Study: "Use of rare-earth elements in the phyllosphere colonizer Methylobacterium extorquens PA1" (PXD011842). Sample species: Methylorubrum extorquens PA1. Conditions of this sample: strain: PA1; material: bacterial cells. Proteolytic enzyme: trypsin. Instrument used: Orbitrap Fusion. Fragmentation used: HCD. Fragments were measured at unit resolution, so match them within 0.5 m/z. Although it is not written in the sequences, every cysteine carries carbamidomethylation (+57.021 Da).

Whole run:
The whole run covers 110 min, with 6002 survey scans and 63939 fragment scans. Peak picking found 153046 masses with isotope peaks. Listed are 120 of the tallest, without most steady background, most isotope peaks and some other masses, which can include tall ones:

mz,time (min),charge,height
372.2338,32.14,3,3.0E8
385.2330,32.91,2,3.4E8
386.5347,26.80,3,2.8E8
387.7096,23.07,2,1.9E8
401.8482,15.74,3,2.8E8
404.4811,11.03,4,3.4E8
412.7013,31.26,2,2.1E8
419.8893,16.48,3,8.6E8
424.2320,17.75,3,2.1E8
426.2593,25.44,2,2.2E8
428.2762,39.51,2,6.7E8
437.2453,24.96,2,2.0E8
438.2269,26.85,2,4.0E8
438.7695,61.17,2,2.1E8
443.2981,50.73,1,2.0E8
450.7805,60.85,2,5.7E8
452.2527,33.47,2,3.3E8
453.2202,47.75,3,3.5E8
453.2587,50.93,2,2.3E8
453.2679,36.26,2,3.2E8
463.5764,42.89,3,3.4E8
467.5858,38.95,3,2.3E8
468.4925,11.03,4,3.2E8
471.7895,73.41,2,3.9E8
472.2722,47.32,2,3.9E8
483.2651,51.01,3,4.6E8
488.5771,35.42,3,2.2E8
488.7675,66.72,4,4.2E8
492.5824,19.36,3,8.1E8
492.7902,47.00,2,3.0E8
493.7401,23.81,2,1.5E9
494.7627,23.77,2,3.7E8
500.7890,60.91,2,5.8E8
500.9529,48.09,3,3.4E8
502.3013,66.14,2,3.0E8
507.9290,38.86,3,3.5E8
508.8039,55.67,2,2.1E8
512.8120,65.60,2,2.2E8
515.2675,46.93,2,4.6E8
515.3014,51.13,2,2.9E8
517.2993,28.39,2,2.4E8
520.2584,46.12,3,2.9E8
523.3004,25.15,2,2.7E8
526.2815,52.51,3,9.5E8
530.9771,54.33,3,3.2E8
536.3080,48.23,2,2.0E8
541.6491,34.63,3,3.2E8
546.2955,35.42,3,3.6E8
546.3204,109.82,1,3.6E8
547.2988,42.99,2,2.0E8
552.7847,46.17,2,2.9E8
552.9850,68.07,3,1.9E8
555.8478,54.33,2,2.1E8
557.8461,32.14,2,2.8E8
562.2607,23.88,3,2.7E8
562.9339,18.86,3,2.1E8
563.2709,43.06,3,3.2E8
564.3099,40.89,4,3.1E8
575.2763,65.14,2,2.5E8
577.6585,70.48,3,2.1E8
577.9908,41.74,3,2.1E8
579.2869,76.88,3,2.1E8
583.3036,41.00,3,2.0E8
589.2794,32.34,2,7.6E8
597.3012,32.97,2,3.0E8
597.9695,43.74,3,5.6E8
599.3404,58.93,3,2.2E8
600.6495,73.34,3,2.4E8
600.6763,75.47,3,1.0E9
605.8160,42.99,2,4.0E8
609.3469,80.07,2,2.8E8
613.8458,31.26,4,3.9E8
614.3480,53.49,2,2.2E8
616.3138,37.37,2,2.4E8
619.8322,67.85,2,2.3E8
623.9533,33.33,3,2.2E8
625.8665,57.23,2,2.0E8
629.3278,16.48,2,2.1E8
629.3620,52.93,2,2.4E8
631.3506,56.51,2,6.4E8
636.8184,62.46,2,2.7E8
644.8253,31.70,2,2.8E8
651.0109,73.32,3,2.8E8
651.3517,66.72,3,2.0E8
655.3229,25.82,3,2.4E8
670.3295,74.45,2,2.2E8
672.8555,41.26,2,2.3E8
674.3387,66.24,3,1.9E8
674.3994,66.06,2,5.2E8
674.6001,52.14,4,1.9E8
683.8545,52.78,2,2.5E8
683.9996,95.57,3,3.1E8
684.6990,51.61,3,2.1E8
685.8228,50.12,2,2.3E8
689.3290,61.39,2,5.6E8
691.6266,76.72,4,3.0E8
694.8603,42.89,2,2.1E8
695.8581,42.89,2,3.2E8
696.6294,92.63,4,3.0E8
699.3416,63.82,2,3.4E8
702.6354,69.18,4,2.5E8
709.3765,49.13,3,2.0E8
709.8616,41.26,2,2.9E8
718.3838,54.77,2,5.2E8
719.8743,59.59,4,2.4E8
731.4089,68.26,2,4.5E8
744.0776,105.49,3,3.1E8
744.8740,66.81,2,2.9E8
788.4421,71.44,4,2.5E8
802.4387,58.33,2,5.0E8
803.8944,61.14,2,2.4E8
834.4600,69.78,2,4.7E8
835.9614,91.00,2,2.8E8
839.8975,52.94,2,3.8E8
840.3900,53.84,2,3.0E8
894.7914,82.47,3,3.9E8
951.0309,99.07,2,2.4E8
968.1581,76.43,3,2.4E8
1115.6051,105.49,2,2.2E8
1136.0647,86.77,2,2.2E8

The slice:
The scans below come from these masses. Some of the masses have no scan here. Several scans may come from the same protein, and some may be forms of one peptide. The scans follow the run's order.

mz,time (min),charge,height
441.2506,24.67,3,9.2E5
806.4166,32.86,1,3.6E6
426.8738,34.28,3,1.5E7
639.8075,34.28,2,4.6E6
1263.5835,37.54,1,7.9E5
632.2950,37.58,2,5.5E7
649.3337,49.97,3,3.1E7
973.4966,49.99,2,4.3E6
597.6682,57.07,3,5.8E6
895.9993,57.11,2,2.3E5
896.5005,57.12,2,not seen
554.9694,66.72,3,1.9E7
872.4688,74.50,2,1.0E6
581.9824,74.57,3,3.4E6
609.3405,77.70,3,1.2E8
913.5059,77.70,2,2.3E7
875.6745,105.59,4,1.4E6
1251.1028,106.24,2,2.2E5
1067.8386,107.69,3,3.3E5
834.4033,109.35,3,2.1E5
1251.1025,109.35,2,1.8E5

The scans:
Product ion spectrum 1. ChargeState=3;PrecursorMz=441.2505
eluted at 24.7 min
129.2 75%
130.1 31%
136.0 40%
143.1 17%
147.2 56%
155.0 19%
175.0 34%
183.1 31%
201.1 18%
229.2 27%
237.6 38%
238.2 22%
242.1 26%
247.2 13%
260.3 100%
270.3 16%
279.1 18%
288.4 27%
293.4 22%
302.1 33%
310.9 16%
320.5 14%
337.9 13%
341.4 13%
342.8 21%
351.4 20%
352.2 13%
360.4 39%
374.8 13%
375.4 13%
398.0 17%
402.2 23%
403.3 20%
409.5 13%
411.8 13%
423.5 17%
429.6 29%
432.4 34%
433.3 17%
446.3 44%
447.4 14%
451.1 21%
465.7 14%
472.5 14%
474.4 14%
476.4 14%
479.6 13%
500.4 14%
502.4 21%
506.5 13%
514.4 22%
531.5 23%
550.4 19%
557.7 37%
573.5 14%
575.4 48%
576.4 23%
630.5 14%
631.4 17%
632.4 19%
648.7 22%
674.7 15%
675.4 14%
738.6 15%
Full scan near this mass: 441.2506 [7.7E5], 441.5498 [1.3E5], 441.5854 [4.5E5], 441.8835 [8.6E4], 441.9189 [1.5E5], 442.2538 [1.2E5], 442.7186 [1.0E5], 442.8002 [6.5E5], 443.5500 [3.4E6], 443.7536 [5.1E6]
Match: KKYVEVEADLK 99%
Source protein: Methenyltetrahydrofolate cyclohydrolase (BK022_03810, A0A1S1P9A3, Methylorubrum extorquens)
Peaks accounted for:
147.2 → y1
260.3 → y2
446.3 → y4
575.4 → y5
288.4 → y5++
337.9 → y6++
474.4 → b8++
502.4 → b4-NH3
129.2 → b2++ or y1-H2O
402.2 → y7++ or b3-H2O
136.0 → immonium Y
447.4 → y4 13C
576.4 → y5 13C

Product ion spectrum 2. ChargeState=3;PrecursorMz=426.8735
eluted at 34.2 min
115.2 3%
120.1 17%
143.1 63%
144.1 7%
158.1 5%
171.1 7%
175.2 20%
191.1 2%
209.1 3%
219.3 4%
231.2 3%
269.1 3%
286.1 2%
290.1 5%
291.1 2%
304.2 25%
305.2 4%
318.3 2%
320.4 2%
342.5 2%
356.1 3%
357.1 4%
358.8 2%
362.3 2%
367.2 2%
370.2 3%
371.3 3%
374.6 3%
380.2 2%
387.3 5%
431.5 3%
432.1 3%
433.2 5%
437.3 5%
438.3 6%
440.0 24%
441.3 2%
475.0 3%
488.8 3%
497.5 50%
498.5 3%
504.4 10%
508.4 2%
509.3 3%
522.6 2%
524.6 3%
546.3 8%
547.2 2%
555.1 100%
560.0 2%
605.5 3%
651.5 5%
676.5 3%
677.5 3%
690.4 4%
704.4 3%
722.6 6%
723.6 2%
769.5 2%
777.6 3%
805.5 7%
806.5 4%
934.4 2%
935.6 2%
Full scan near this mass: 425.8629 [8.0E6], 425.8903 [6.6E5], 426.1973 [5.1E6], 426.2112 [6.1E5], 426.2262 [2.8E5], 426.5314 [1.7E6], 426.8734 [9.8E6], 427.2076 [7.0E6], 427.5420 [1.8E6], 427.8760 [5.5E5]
Match: GLDDRAFAEER 99%
Source protein: Methenyltetrahydrofolate cyclohydrolase (BK022_03810, A0A1S1P9A3, Methylorubrum extorquens)
Peaks accounted for:
175.2 → y1
304.2 → y2
433.2 → y3
504.4 → y4
651.5 → y5
440.0 → y7++
497.5 → y8++
555.1 → y9++
171.1 → b2
143.1 → a2
120.1 → immonium F

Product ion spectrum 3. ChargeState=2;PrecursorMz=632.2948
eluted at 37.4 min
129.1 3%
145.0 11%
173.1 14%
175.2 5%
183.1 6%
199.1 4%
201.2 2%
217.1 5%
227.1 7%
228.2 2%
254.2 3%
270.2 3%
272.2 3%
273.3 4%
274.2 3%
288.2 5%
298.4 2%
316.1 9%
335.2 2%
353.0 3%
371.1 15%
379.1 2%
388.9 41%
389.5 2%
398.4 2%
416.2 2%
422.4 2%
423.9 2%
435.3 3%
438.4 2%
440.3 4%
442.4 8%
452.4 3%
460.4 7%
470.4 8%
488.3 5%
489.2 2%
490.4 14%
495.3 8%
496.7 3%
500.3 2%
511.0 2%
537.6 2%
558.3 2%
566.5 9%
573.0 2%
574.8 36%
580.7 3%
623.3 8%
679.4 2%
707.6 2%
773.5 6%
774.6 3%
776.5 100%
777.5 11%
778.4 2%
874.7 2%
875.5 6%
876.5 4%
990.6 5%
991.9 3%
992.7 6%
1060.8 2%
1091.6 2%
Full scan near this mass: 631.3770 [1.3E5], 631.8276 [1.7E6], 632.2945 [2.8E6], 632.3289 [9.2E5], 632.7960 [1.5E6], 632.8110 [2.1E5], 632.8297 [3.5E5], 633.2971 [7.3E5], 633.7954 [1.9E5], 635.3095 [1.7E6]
Match: TATDVPLACCR 99%
Source protein: Methenyltetrahydrofolate cyclohydrolase (BK022_03810, A0A1S1P9A3, Methylorubrum extorquens)
Peaks accounted for:
175.2 → y1
495.3 → y3
566.5 → y4
776.5 → y6
388.9 → y6++
875.5 → y7
438.4 → y7++
990.6 → y8
173.1 → b2
488.3 → b5
371.1 → b4-H2O
470.4 → b5-H2O
460.4 → a5
489.2 → b5 13C
777.5 → y6 13C
876.5 → y7 13C

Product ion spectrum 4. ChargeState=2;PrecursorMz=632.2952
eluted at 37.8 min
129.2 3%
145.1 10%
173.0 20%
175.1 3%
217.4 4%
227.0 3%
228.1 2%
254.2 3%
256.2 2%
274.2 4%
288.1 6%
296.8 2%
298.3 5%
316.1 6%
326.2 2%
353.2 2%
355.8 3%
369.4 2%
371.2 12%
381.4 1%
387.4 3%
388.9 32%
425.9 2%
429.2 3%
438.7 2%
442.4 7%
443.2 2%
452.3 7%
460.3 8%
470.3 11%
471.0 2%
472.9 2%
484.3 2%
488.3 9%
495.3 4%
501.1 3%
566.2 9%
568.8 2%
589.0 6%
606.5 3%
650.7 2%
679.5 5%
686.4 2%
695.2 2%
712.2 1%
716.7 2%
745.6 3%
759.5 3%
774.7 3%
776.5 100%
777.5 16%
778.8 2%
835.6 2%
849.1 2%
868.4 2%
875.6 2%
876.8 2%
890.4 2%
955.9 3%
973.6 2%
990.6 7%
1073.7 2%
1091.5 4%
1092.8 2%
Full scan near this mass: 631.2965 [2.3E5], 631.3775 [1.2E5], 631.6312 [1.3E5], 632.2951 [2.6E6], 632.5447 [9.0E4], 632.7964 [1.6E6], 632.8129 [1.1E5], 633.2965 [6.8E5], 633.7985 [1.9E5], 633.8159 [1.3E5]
The same precursor as scan 3 and at about the same time. The peaks in common include that scan's b2, b5, y1, y3, y4, y6, y6++ and y8.
Match: TATDVPLACCR 99%
Source protein: Methenyltetrahydrofolate cyclohydrolase (BK022_03810, A0A1S1P9A3, Methylorubrum extorquens)
Peaks accounted for:
175.1 → y1
495.3 → y3
566.2 → y4
679.5 → y5
776.5 → y6
388.9 → y6++
990.6 → y8
1091.5 → y9
173.0 → b2
274.2 → b3
488.3 → b5
759.5 → y6-NH3
256.2 → b3-H2O
371.2 → b4-H2O
470.3 → b5-H2O
145.1 → a2
460.3 → a5
777.5 → y6 13C

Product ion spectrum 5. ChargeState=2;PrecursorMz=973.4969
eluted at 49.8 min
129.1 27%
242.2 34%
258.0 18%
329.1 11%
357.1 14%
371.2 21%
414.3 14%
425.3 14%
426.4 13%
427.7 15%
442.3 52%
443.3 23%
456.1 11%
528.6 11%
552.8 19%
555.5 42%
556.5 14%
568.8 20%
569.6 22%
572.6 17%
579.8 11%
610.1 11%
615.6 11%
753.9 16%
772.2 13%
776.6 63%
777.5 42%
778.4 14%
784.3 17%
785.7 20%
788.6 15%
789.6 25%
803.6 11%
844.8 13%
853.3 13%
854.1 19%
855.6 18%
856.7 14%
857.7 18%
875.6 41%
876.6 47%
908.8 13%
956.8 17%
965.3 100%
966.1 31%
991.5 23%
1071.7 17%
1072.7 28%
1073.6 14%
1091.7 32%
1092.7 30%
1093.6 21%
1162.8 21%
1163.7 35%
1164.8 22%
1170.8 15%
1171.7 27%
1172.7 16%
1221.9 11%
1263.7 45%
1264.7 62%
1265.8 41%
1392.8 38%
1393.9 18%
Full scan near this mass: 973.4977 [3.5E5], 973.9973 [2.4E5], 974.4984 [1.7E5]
Against scan 4, the neutral mass is about 682.40 Da heavier. The peaks in common include scan 4's y6 and y9. Shifted by that mass: that scan's b2 to 855.6 (b8 here), b3 to 956.8 (b9 here), b5 to 1170.8 (b11 here).
Match: IQEALKTATDVPLACCR 99%
Source protein: Methenyltetrahydrofolate cyclohydrolase (BK022_03810, A0A1S1P9A3, Methylorubrum extorquens)
Peaks accounted for:
776.6 → y6
875.6 → y7
1091.7 → y9
1162.8 → y10
1263.7 → y11
788.6 → y14++
853.3 → y15++
242.2 → b2
371.2 → b3
442.3 → b4
555.5 → b5
855.6 → b8
956.8 → b9
1071.7 → b10
1170.8 → b11
425.3 → b4-NH3
414.3 → a4
556.5 → b5 13C

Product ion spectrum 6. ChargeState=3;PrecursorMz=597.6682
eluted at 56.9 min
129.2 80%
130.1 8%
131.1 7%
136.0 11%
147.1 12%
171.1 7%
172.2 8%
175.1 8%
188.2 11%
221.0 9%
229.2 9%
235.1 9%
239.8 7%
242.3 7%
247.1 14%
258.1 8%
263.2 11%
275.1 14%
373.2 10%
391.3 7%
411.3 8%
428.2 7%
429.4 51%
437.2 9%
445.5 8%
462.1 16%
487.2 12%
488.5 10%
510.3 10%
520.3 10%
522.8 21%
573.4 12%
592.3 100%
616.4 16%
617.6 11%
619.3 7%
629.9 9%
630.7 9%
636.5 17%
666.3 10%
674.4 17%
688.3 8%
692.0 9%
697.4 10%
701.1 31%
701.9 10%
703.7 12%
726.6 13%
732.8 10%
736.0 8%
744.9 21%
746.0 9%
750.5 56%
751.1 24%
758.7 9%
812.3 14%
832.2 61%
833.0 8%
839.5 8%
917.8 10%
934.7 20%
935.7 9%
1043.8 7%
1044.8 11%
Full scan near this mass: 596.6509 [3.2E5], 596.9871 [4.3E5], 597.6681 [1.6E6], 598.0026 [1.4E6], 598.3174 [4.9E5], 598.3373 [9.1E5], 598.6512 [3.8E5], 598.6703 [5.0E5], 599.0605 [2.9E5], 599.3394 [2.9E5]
Match: KYVEVEADLKQVLEK 99%
Source protein: Methenyltetrahydrofolate cyclohydrolase (BK022_03810, A0A1S1P9A3, Methylorubrum extorquens)
Peaks accounted for:
488.5 → y4
616.4 → y5
429.4 → y7++
487.2 → y8++
1043.8 → y9
522.8 → y9++
636.5 → y11++
701.1 → y12++
750.5 → y13++
832.2 → y14++
391.3 → b3
520.3 → b4
619.3 → b5
934.7 → b8
758.7 → b13++
129.2 → y1-H2O
726.6 → y6-H2O
147.1 → y1 or b2++
935.7 → b8 13C

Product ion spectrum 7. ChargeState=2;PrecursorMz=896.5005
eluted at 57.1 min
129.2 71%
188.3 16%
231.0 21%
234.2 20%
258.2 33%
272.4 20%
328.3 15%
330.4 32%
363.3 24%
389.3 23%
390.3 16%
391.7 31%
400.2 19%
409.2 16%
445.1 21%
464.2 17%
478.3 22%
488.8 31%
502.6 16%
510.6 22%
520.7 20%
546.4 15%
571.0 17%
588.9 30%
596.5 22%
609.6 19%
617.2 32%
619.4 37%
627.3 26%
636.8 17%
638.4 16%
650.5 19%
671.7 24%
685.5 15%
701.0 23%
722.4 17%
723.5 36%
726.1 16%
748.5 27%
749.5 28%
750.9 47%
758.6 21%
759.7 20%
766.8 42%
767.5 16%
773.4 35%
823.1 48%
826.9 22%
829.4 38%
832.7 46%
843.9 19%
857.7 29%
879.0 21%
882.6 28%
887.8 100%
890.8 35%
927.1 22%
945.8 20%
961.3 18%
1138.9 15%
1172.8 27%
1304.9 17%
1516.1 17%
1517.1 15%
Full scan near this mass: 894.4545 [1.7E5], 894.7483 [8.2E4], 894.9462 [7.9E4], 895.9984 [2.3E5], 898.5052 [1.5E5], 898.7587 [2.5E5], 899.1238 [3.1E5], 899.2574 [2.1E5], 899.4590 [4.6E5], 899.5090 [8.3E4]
Match: KYVEVEADLKQVLEK as its M+1 isotope 99%
Source protein: Methenyltetrahydrofolate cyclohydrolase (BK022_03810, A0A1S1P9A3, Methylorubrum extorquens)
Peaks accounted for:
389.3 → y3
857.7 → y7
1172.8 → y10
636.8 → y11++
701.0 → y12++
750.9 → y13++
391.7 → b3
619.4 → b5
748.5 → b6
1516.1 → b13
758.6 → b13++
129.2 → y1-H2O
363.3 → a3
823.1 → b14++ or y14-H2O++
1517.1 → b13 13C

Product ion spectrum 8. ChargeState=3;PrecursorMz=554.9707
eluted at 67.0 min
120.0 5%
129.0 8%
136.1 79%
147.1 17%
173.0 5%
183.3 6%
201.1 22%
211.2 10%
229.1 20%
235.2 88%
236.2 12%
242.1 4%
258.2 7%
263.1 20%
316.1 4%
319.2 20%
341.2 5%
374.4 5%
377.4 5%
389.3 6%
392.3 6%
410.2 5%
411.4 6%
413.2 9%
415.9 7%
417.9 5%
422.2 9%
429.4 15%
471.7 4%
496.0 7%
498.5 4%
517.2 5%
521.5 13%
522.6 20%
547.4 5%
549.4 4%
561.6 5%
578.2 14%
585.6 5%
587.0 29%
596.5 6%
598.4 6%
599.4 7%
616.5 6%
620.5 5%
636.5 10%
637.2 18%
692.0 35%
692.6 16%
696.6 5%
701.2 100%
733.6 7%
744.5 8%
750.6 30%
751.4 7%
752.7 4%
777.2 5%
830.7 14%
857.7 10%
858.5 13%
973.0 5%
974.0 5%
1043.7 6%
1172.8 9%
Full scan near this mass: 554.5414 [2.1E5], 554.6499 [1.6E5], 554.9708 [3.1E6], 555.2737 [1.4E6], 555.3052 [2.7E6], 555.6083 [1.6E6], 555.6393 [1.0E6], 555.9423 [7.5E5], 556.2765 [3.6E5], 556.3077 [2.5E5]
Against scan 6, this peptide measures about 128.09 Da lighter. Recurring here: that scan's y5, y7++, y9, y9++, y11++, y12++ and y13++. Moved by the same mass: scan 6's b3 to 263.1 (b2 here), b4 to 392.3 (b3 here).
Match: YVEVEADLKQVLEK 99%
Source protein: Methenyltetrahydrofolate cyclohydrolase (BK022_03810, A0A1S1P9A3, Methylorubrum extorquens)
Peaks accounted for:
147.1 → y1
389.3 → y3
616.5 → y5
744.5 → y6
857.7 → y7
429.4 → y7++
1043.7 → y9
522.6 → y9++
1172.8 → y10
587.0 → y10++
636.5 → y11++
701.2 → y12++
750.6 → y13++
263.1 → b2
392.3 → b3
620.5 → b5
258.2 → y2-H2O
598.4 → y5-H2O
599.4 → y5-NH3
692.0 → y12-H2O++
235.2 → a2
136.1 → immonium Y

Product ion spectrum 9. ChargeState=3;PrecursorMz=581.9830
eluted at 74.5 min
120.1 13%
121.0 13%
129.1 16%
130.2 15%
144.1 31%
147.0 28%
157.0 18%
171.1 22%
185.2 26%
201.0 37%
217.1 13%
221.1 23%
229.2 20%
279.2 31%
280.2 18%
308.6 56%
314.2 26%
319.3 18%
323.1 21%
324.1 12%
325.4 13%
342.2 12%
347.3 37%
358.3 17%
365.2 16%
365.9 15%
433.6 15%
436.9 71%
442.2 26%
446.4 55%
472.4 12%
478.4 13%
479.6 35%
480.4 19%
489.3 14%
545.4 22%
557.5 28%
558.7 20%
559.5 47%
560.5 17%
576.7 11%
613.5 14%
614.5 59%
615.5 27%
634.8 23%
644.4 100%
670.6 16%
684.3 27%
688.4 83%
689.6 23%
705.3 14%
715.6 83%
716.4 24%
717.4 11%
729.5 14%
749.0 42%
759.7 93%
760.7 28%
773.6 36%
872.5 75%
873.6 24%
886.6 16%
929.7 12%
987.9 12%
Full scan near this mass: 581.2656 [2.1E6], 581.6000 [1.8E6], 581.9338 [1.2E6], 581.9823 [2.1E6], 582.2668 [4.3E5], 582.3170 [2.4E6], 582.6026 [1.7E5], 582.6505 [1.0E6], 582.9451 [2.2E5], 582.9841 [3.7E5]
Match: VCREVIDLAEIVAEK 99%
Source protein: Methenyltetrahydrofolate cyclohydrolase (BK022_03810, A0A1S1P9A3, Methylorubrum extorquens)
Peaks accounted for:
347.3 → y3
446.4 → y4
559.5 → y5
688.4 → y6
759.7 → y7
545.4 → b4
644.4 → b5
323.1 → b5++
129.1 → y1-H2O
670.6 → y6-H2O
436.9 → y8++ or b7++
872.5 → y8 or b7
560.5 → y5 13C
689.6 → y6 13C
760.7 → y7 13C

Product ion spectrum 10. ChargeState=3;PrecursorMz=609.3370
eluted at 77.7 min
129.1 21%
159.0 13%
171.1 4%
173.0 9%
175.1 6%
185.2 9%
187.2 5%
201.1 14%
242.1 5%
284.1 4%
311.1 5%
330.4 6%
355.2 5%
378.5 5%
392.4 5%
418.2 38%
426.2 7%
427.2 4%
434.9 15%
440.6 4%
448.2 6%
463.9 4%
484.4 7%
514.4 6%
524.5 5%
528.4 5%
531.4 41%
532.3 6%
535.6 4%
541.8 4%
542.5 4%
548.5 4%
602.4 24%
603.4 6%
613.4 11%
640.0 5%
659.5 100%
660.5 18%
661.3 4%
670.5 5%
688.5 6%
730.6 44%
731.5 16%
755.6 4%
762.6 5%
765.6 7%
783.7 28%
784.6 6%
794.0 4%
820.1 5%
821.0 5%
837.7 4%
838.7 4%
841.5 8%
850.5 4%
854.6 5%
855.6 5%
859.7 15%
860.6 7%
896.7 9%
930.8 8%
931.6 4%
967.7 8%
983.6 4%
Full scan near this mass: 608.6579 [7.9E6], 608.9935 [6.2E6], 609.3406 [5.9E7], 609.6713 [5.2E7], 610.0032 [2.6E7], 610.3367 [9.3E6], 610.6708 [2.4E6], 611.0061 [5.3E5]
Match: LKELEGLLAEAGALNER 99%
Source protein: Methenyltetrahydrofolate cyclohydrolase (BK022_03810, A0A1S1P9A3, Methylorubrum extorquens)
Peaks accounted for:
175.1 → y1
418.2 → y3
531.4 → y4
602.4 → y5
659.5 → y6
730.6 → y7
859.7 → y8
930.8 → y9
613.4 → b5
670.5 → b6
783.7 → b7
896.7 → b8
967.7 → b9
841.5 → y8-H2O
765.6 → b7-H2O
532.3 → y4 13C
603.4 → y5 13C
660.5 → y6 13C
731.5 → y7 13C
784.6 → b7 13C
860.6 → y8 13C
931.6 → y9 13C

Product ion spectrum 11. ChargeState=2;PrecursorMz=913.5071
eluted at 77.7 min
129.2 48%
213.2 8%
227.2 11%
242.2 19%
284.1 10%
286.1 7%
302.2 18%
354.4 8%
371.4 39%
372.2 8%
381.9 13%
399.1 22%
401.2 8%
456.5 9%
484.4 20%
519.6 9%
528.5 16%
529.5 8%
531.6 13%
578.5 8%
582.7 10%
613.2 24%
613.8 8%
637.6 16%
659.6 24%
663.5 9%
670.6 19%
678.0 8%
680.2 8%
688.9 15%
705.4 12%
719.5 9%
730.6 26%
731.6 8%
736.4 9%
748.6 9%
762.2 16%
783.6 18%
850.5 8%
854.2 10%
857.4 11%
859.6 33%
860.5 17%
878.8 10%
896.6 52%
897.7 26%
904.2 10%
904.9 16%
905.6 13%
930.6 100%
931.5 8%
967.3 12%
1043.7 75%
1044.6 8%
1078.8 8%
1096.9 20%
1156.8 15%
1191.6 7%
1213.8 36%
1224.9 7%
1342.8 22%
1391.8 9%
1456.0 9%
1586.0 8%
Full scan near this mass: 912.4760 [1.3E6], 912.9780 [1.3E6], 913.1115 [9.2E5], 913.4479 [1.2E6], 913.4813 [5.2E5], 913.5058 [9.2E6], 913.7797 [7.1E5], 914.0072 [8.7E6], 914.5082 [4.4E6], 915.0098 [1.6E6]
The same neutral mass as scan 10, in a different charge state and at about the same time. Recurring here: that scan's b6, b7, b8, y4, y6, y7, y8 and y9.
Match: LKELEGLLAEAGALNER 99%
Source protein: Methenyltetrahydrofolate cyclohydrolase (BK022_03810, A0A1S1P9A3, Methylorubrum extorquens)
Peaks accounted for:
531.6 → y4
659.6 → y6
730.6 → y7
859.6 → y8
930.6 → y9
1043.7 → y10
1156.8 → y11
1213.8 → y12
1342.8 → y13
1456.0 → y14
857.4 → y16++
242.2 → b2
371.4 → b3
484.4 → b4
670.6 → b6
783.6 → b7
896.6 → b8
1096.9 → b10
1224.9 → b12
762.2 → b15++
286.1 → y2-H2O
401.2 → y3-NH3
354.4 → b3-NH3
1078.8 → b10-H2O
1391.8 → b14-NH3
456.5 → a4
613.2 → b5 or b12++
904.9 → p-H2O++
372.2 → b3 13C
731.6 → y7 13C
860.5 → y8 13C
897.7 → b8 13C
931.5 → y9 13C
1044.6 → y10 13C

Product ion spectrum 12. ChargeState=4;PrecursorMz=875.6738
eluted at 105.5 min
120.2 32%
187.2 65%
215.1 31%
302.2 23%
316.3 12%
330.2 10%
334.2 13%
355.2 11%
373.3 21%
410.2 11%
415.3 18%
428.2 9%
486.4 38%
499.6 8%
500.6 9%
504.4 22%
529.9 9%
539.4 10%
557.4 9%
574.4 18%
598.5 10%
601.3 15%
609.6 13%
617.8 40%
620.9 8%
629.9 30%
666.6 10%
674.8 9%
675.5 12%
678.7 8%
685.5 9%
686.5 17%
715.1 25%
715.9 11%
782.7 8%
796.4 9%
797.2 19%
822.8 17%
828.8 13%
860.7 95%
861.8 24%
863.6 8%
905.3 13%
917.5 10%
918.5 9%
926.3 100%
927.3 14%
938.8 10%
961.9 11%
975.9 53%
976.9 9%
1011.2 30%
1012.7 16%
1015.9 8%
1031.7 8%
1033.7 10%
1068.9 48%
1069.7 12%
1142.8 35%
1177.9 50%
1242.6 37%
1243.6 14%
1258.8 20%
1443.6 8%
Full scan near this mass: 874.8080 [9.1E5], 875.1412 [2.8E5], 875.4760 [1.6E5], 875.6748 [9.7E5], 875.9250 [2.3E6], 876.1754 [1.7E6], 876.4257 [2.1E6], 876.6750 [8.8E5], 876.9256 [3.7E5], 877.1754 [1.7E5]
Match: TLTGMIADDVEAFDAVMGAYGLPKNTDEEKAAR 99%
Source protein: Methenyltetrahydrofolate cyclohydrolase (BK022_03810, A0A1S1P9A3, Methylorubrum extorquens)
Peaks accounted for:
574.4 → y5
1033.7 → y9
1258.8 → y11
629.9 → y11++
715.1 → y13++
860.7 → y16++
926.3 → y17++
617.8 → y17+++
975.9 → y18++
1011.2 → y19++
1068.9 → y20++
1177.9 → y22++
1242.6 → y23++
828.8 → y23+++
961.9 → y27+++
316.3 → b3
373.3 → b4
504.4 → b5
609.6 → b12++
557.4 → y5-NH3
685.5 → y6-H2O
486.4 → b5-H2O
187.2 → a2
686.5 → y12++ or y6-NH3
120.2 → immonium F

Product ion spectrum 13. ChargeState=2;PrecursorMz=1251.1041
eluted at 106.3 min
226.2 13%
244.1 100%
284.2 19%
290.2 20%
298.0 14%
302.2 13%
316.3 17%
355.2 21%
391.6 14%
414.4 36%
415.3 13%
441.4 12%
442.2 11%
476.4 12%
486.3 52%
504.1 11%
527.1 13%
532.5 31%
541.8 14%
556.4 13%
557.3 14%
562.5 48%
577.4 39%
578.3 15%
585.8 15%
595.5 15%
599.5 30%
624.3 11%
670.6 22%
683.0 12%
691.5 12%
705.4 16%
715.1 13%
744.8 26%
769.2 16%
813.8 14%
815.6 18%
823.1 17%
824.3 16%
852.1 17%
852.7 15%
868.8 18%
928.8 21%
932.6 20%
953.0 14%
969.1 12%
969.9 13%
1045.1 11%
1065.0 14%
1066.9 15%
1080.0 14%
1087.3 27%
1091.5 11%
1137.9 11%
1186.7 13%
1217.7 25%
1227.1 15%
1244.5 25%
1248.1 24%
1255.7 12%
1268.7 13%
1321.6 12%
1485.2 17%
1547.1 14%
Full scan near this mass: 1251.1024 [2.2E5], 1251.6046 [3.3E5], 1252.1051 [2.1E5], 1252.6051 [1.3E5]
Match: TLTGMIADDVEAFDAVM[Oxidation]GAYGLPK 90%
Source protein: Methenyltetrahydrofolate cyclohydrolase (BK022_03810, A0A1S1P9A3, Methylorubrum extorquens)
Peaks accounted for:
244.1 → y2
414.4 → y4
577.4 → y5
705.4 → y7
852.7 → y8
1065.0 → y20++
316.3 → b3
504.1 → b5
1217.7 → b12
226.2 → y2-H2O
355.2 → b4-H2O
486.3 → b5-H2O
599.5 → b6-H2O
670.6 → b7-H2O
476.4 → a5
415.3 → y4 13C
578.3 → y5 13C

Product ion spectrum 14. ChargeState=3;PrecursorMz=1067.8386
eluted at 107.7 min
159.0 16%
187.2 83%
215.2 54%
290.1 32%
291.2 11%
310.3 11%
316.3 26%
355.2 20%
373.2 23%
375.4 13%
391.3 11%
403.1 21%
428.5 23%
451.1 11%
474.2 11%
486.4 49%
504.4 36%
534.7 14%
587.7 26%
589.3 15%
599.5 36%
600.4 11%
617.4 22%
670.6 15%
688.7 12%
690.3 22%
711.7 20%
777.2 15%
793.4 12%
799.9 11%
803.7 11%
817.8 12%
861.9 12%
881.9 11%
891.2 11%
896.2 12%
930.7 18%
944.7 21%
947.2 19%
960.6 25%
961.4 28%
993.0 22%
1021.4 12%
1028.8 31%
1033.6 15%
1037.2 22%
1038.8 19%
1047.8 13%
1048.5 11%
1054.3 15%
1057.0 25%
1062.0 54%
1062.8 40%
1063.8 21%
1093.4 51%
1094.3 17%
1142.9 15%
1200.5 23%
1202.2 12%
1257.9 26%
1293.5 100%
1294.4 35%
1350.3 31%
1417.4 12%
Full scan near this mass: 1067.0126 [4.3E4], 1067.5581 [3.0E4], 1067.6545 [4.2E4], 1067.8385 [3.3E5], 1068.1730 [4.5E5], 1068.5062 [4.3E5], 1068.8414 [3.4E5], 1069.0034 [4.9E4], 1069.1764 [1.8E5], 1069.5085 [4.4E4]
Against scan 12, this peptide measures about 298.17 Da lighter. Recurring here: scan 12's b3, b4 and b5. Moved by the same mass, divided by the ion's charge: scan 12's y11 to 960.6 (y8 here), y16++ to 711.7 (y13++ here), y17++ to 777.2 (y14++ here), y19++ to 861.9 (y16++ here), y22++ to 1028.8 (y19++ here).
Match: TLTGMIADDVEAFDAVMGAYGLPKNTDEEK 99%
Source protein: Methenyltetrahydrofolate cyclohydrolase (BK022_03810, A0A1S1P9A3, Methylorubrum extorquens)
Peaks accounted for:
960.6 → y8
711.7 → y13++
777.2 → y14++
861.9 → y16++
993.0 → y18++
1028.8 → y19++
1093.4 → y20++
1142.9 → y21++
1200.5 → y22++
1257.9 → y23++
215.2 → b2
316.3 → b3
373.2 → b4
504.4 → b5
617.4 → b6
803.7 → b8
891.2 → b17++
355.2 → b4-H2O
486.4 → b5-H2O
599.5 → b6-H2O
187.2 → a2
1293.5 → y24++ or y11
1062.0 → p-H2O+++
600.4 → b6-H2O 13C

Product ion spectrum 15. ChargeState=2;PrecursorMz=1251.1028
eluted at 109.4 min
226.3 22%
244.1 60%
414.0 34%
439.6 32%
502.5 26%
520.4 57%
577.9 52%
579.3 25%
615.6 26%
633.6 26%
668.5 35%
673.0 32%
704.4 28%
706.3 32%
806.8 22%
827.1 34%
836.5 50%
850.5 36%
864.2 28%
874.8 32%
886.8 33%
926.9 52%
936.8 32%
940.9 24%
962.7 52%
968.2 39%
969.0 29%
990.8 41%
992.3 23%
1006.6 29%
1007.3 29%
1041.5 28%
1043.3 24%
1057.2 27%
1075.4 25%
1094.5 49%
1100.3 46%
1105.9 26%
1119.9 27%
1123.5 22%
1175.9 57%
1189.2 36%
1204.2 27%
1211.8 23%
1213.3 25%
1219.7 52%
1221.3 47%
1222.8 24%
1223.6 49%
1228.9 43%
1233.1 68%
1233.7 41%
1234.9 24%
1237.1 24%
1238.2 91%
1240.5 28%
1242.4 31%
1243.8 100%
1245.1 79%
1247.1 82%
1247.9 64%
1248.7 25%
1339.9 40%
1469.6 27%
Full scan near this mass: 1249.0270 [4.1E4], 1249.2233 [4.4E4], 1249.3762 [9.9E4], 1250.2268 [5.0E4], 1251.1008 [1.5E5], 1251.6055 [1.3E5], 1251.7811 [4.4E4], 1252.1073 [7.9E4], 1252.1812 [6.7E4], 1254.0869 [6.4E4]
Match: TLTGM[Oxidation]IADDVEAFDAVMGAYGLPK 90%
Source protein: Methenyltetrahydrofolate cyclohydrolase (BK022_03810, A0A1S1P9A3, Methylorubrum extorquens)
Peaks accounted for:
244.1 → y2
836.5 → y8
1006.6 → y10
1339.9 → y13
520.4 → b5
633.6 → b6
704.4 → b7
1233.7 → b12
226.3 → y2-H2O
615.6 → b6-H2O
1242.4 → p-H2O++

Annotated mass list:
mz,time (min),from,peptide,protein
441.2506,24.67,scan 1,KKYVEVEADLK,Methenyltetrahydrofolate cyclohydrolase (A0A1S1P9A3)
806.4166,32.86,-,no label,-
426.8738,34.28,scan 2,GLDDRAFAEER,Methenyltetrahydrofolate cyclohydrolase (A0A1S1P9A3)
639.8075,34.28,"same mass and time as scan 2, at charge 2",GLDDRAFAEER,Methenyltetrahydrofolate cyclohydrolase (A0A1S1P9A3)
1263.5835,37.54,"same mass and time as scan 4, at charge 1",TATDVPLACCR,Methenyltetrahydrofolate cyclohydrolase (A0A1S1P9A3)
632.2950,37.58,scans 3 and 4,TATDVPLACCR,Methenyltetrahydrofolate cyclohydrolase (A0A1S1P9A3)
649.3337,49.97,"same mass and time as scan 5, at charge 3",IQEALKTATDVPLACCR,Methenyltetrahydrofolate cyclohydrolase (A0A1S1P9A3)
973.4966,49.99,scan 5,IQEALKTATDVPLACCR,Methenyltetrahydrofolate cyclohydrolase (A0A1S1P9A3)
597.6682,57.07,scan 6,KYVEVEADLKQVLEK,Methenyltetrahydrofolate cyclohydrolase (A0A1S1P9A3)
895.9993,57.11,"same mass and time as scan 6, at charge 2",KYVEVEADLKQVLEK,Methenyltetrahydrofolate cyclohydrolase (A0A1S1P9A3)
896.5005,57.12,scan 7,KYVEVEADLKQVLEK as its M+1 isotope,Methenyltetrahydrofolate cyclohydrolase (A0A1S1P9A3)
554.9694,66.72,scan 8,YVEVEADLKQVLEK,Methenyltetrahydrofolate cyclohydrolase (A0A1S1P9A3)
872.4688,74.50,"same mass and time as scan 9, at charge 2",VCREVIDLAEIVAEK,Methenyltetrahydrofolate cyclohydrolase (A0A1S1P9A3)
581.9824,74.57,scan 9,VCREVIDLAEIVAEK,Methenyltetrahydrofolate cyclohydrolase (A0A1S1P9A3)
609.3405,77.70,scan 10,LKELEGLLAEAGALNER,Methenyltetrahydrofolate cyclohydrolase (A0A1S1P9A3)
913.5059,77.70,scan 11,LKELEGLLAEAGALNER,Methenyltetrahydrofolate cyclohydrolase (A0A1S1P9A3)
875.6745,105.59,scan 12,TLTGMIADDVEAFDAVMGAYGLPKNTDEEKAAR,Methenyltetrahydrofolate cyclohydrolase (A0A1S1P9A3)
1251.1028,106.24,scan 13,TLTGMIADDVEAFDAVM[Oxidation]GAYGLPK,Methenyltetrahydrofolate cyclohydrolase (A0A1S1P9A3)
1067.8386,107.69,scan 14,TLTGMIADDVEAFDAVMGAYGLPKNTDEEK,Methenyltetrahydrofolate cyclohydrolase (A0A1S1P9A3)
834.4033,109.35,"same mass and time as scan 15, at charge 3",TLTGM[Oxidation]IADDVEAFDAVMGAYGLPK,Methenyltetrahydrofolate cyclohydrolase (A0A1S1P9A3)
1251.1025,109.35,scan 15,TLTGM[Oxidation]IADDVEAFDAVMGAYGLPK,Methenyltetrahydrofolate cyclohydrolase (A0A1S1P9A3)

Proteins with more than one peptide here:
- Scans 1, 2, 3, 4, 5, 6, 7, 8, 9, 10, 11, 12, 13, 14 and 15: 11 peptides of Methenyltetrahydrofolate cyclohydrolase (BK022_03810, A0A1S1P9A3, Methylorubrum extorquens). These scans cover residues 49-64, 71-103, 107-138 and 171-198 of its 208 residues.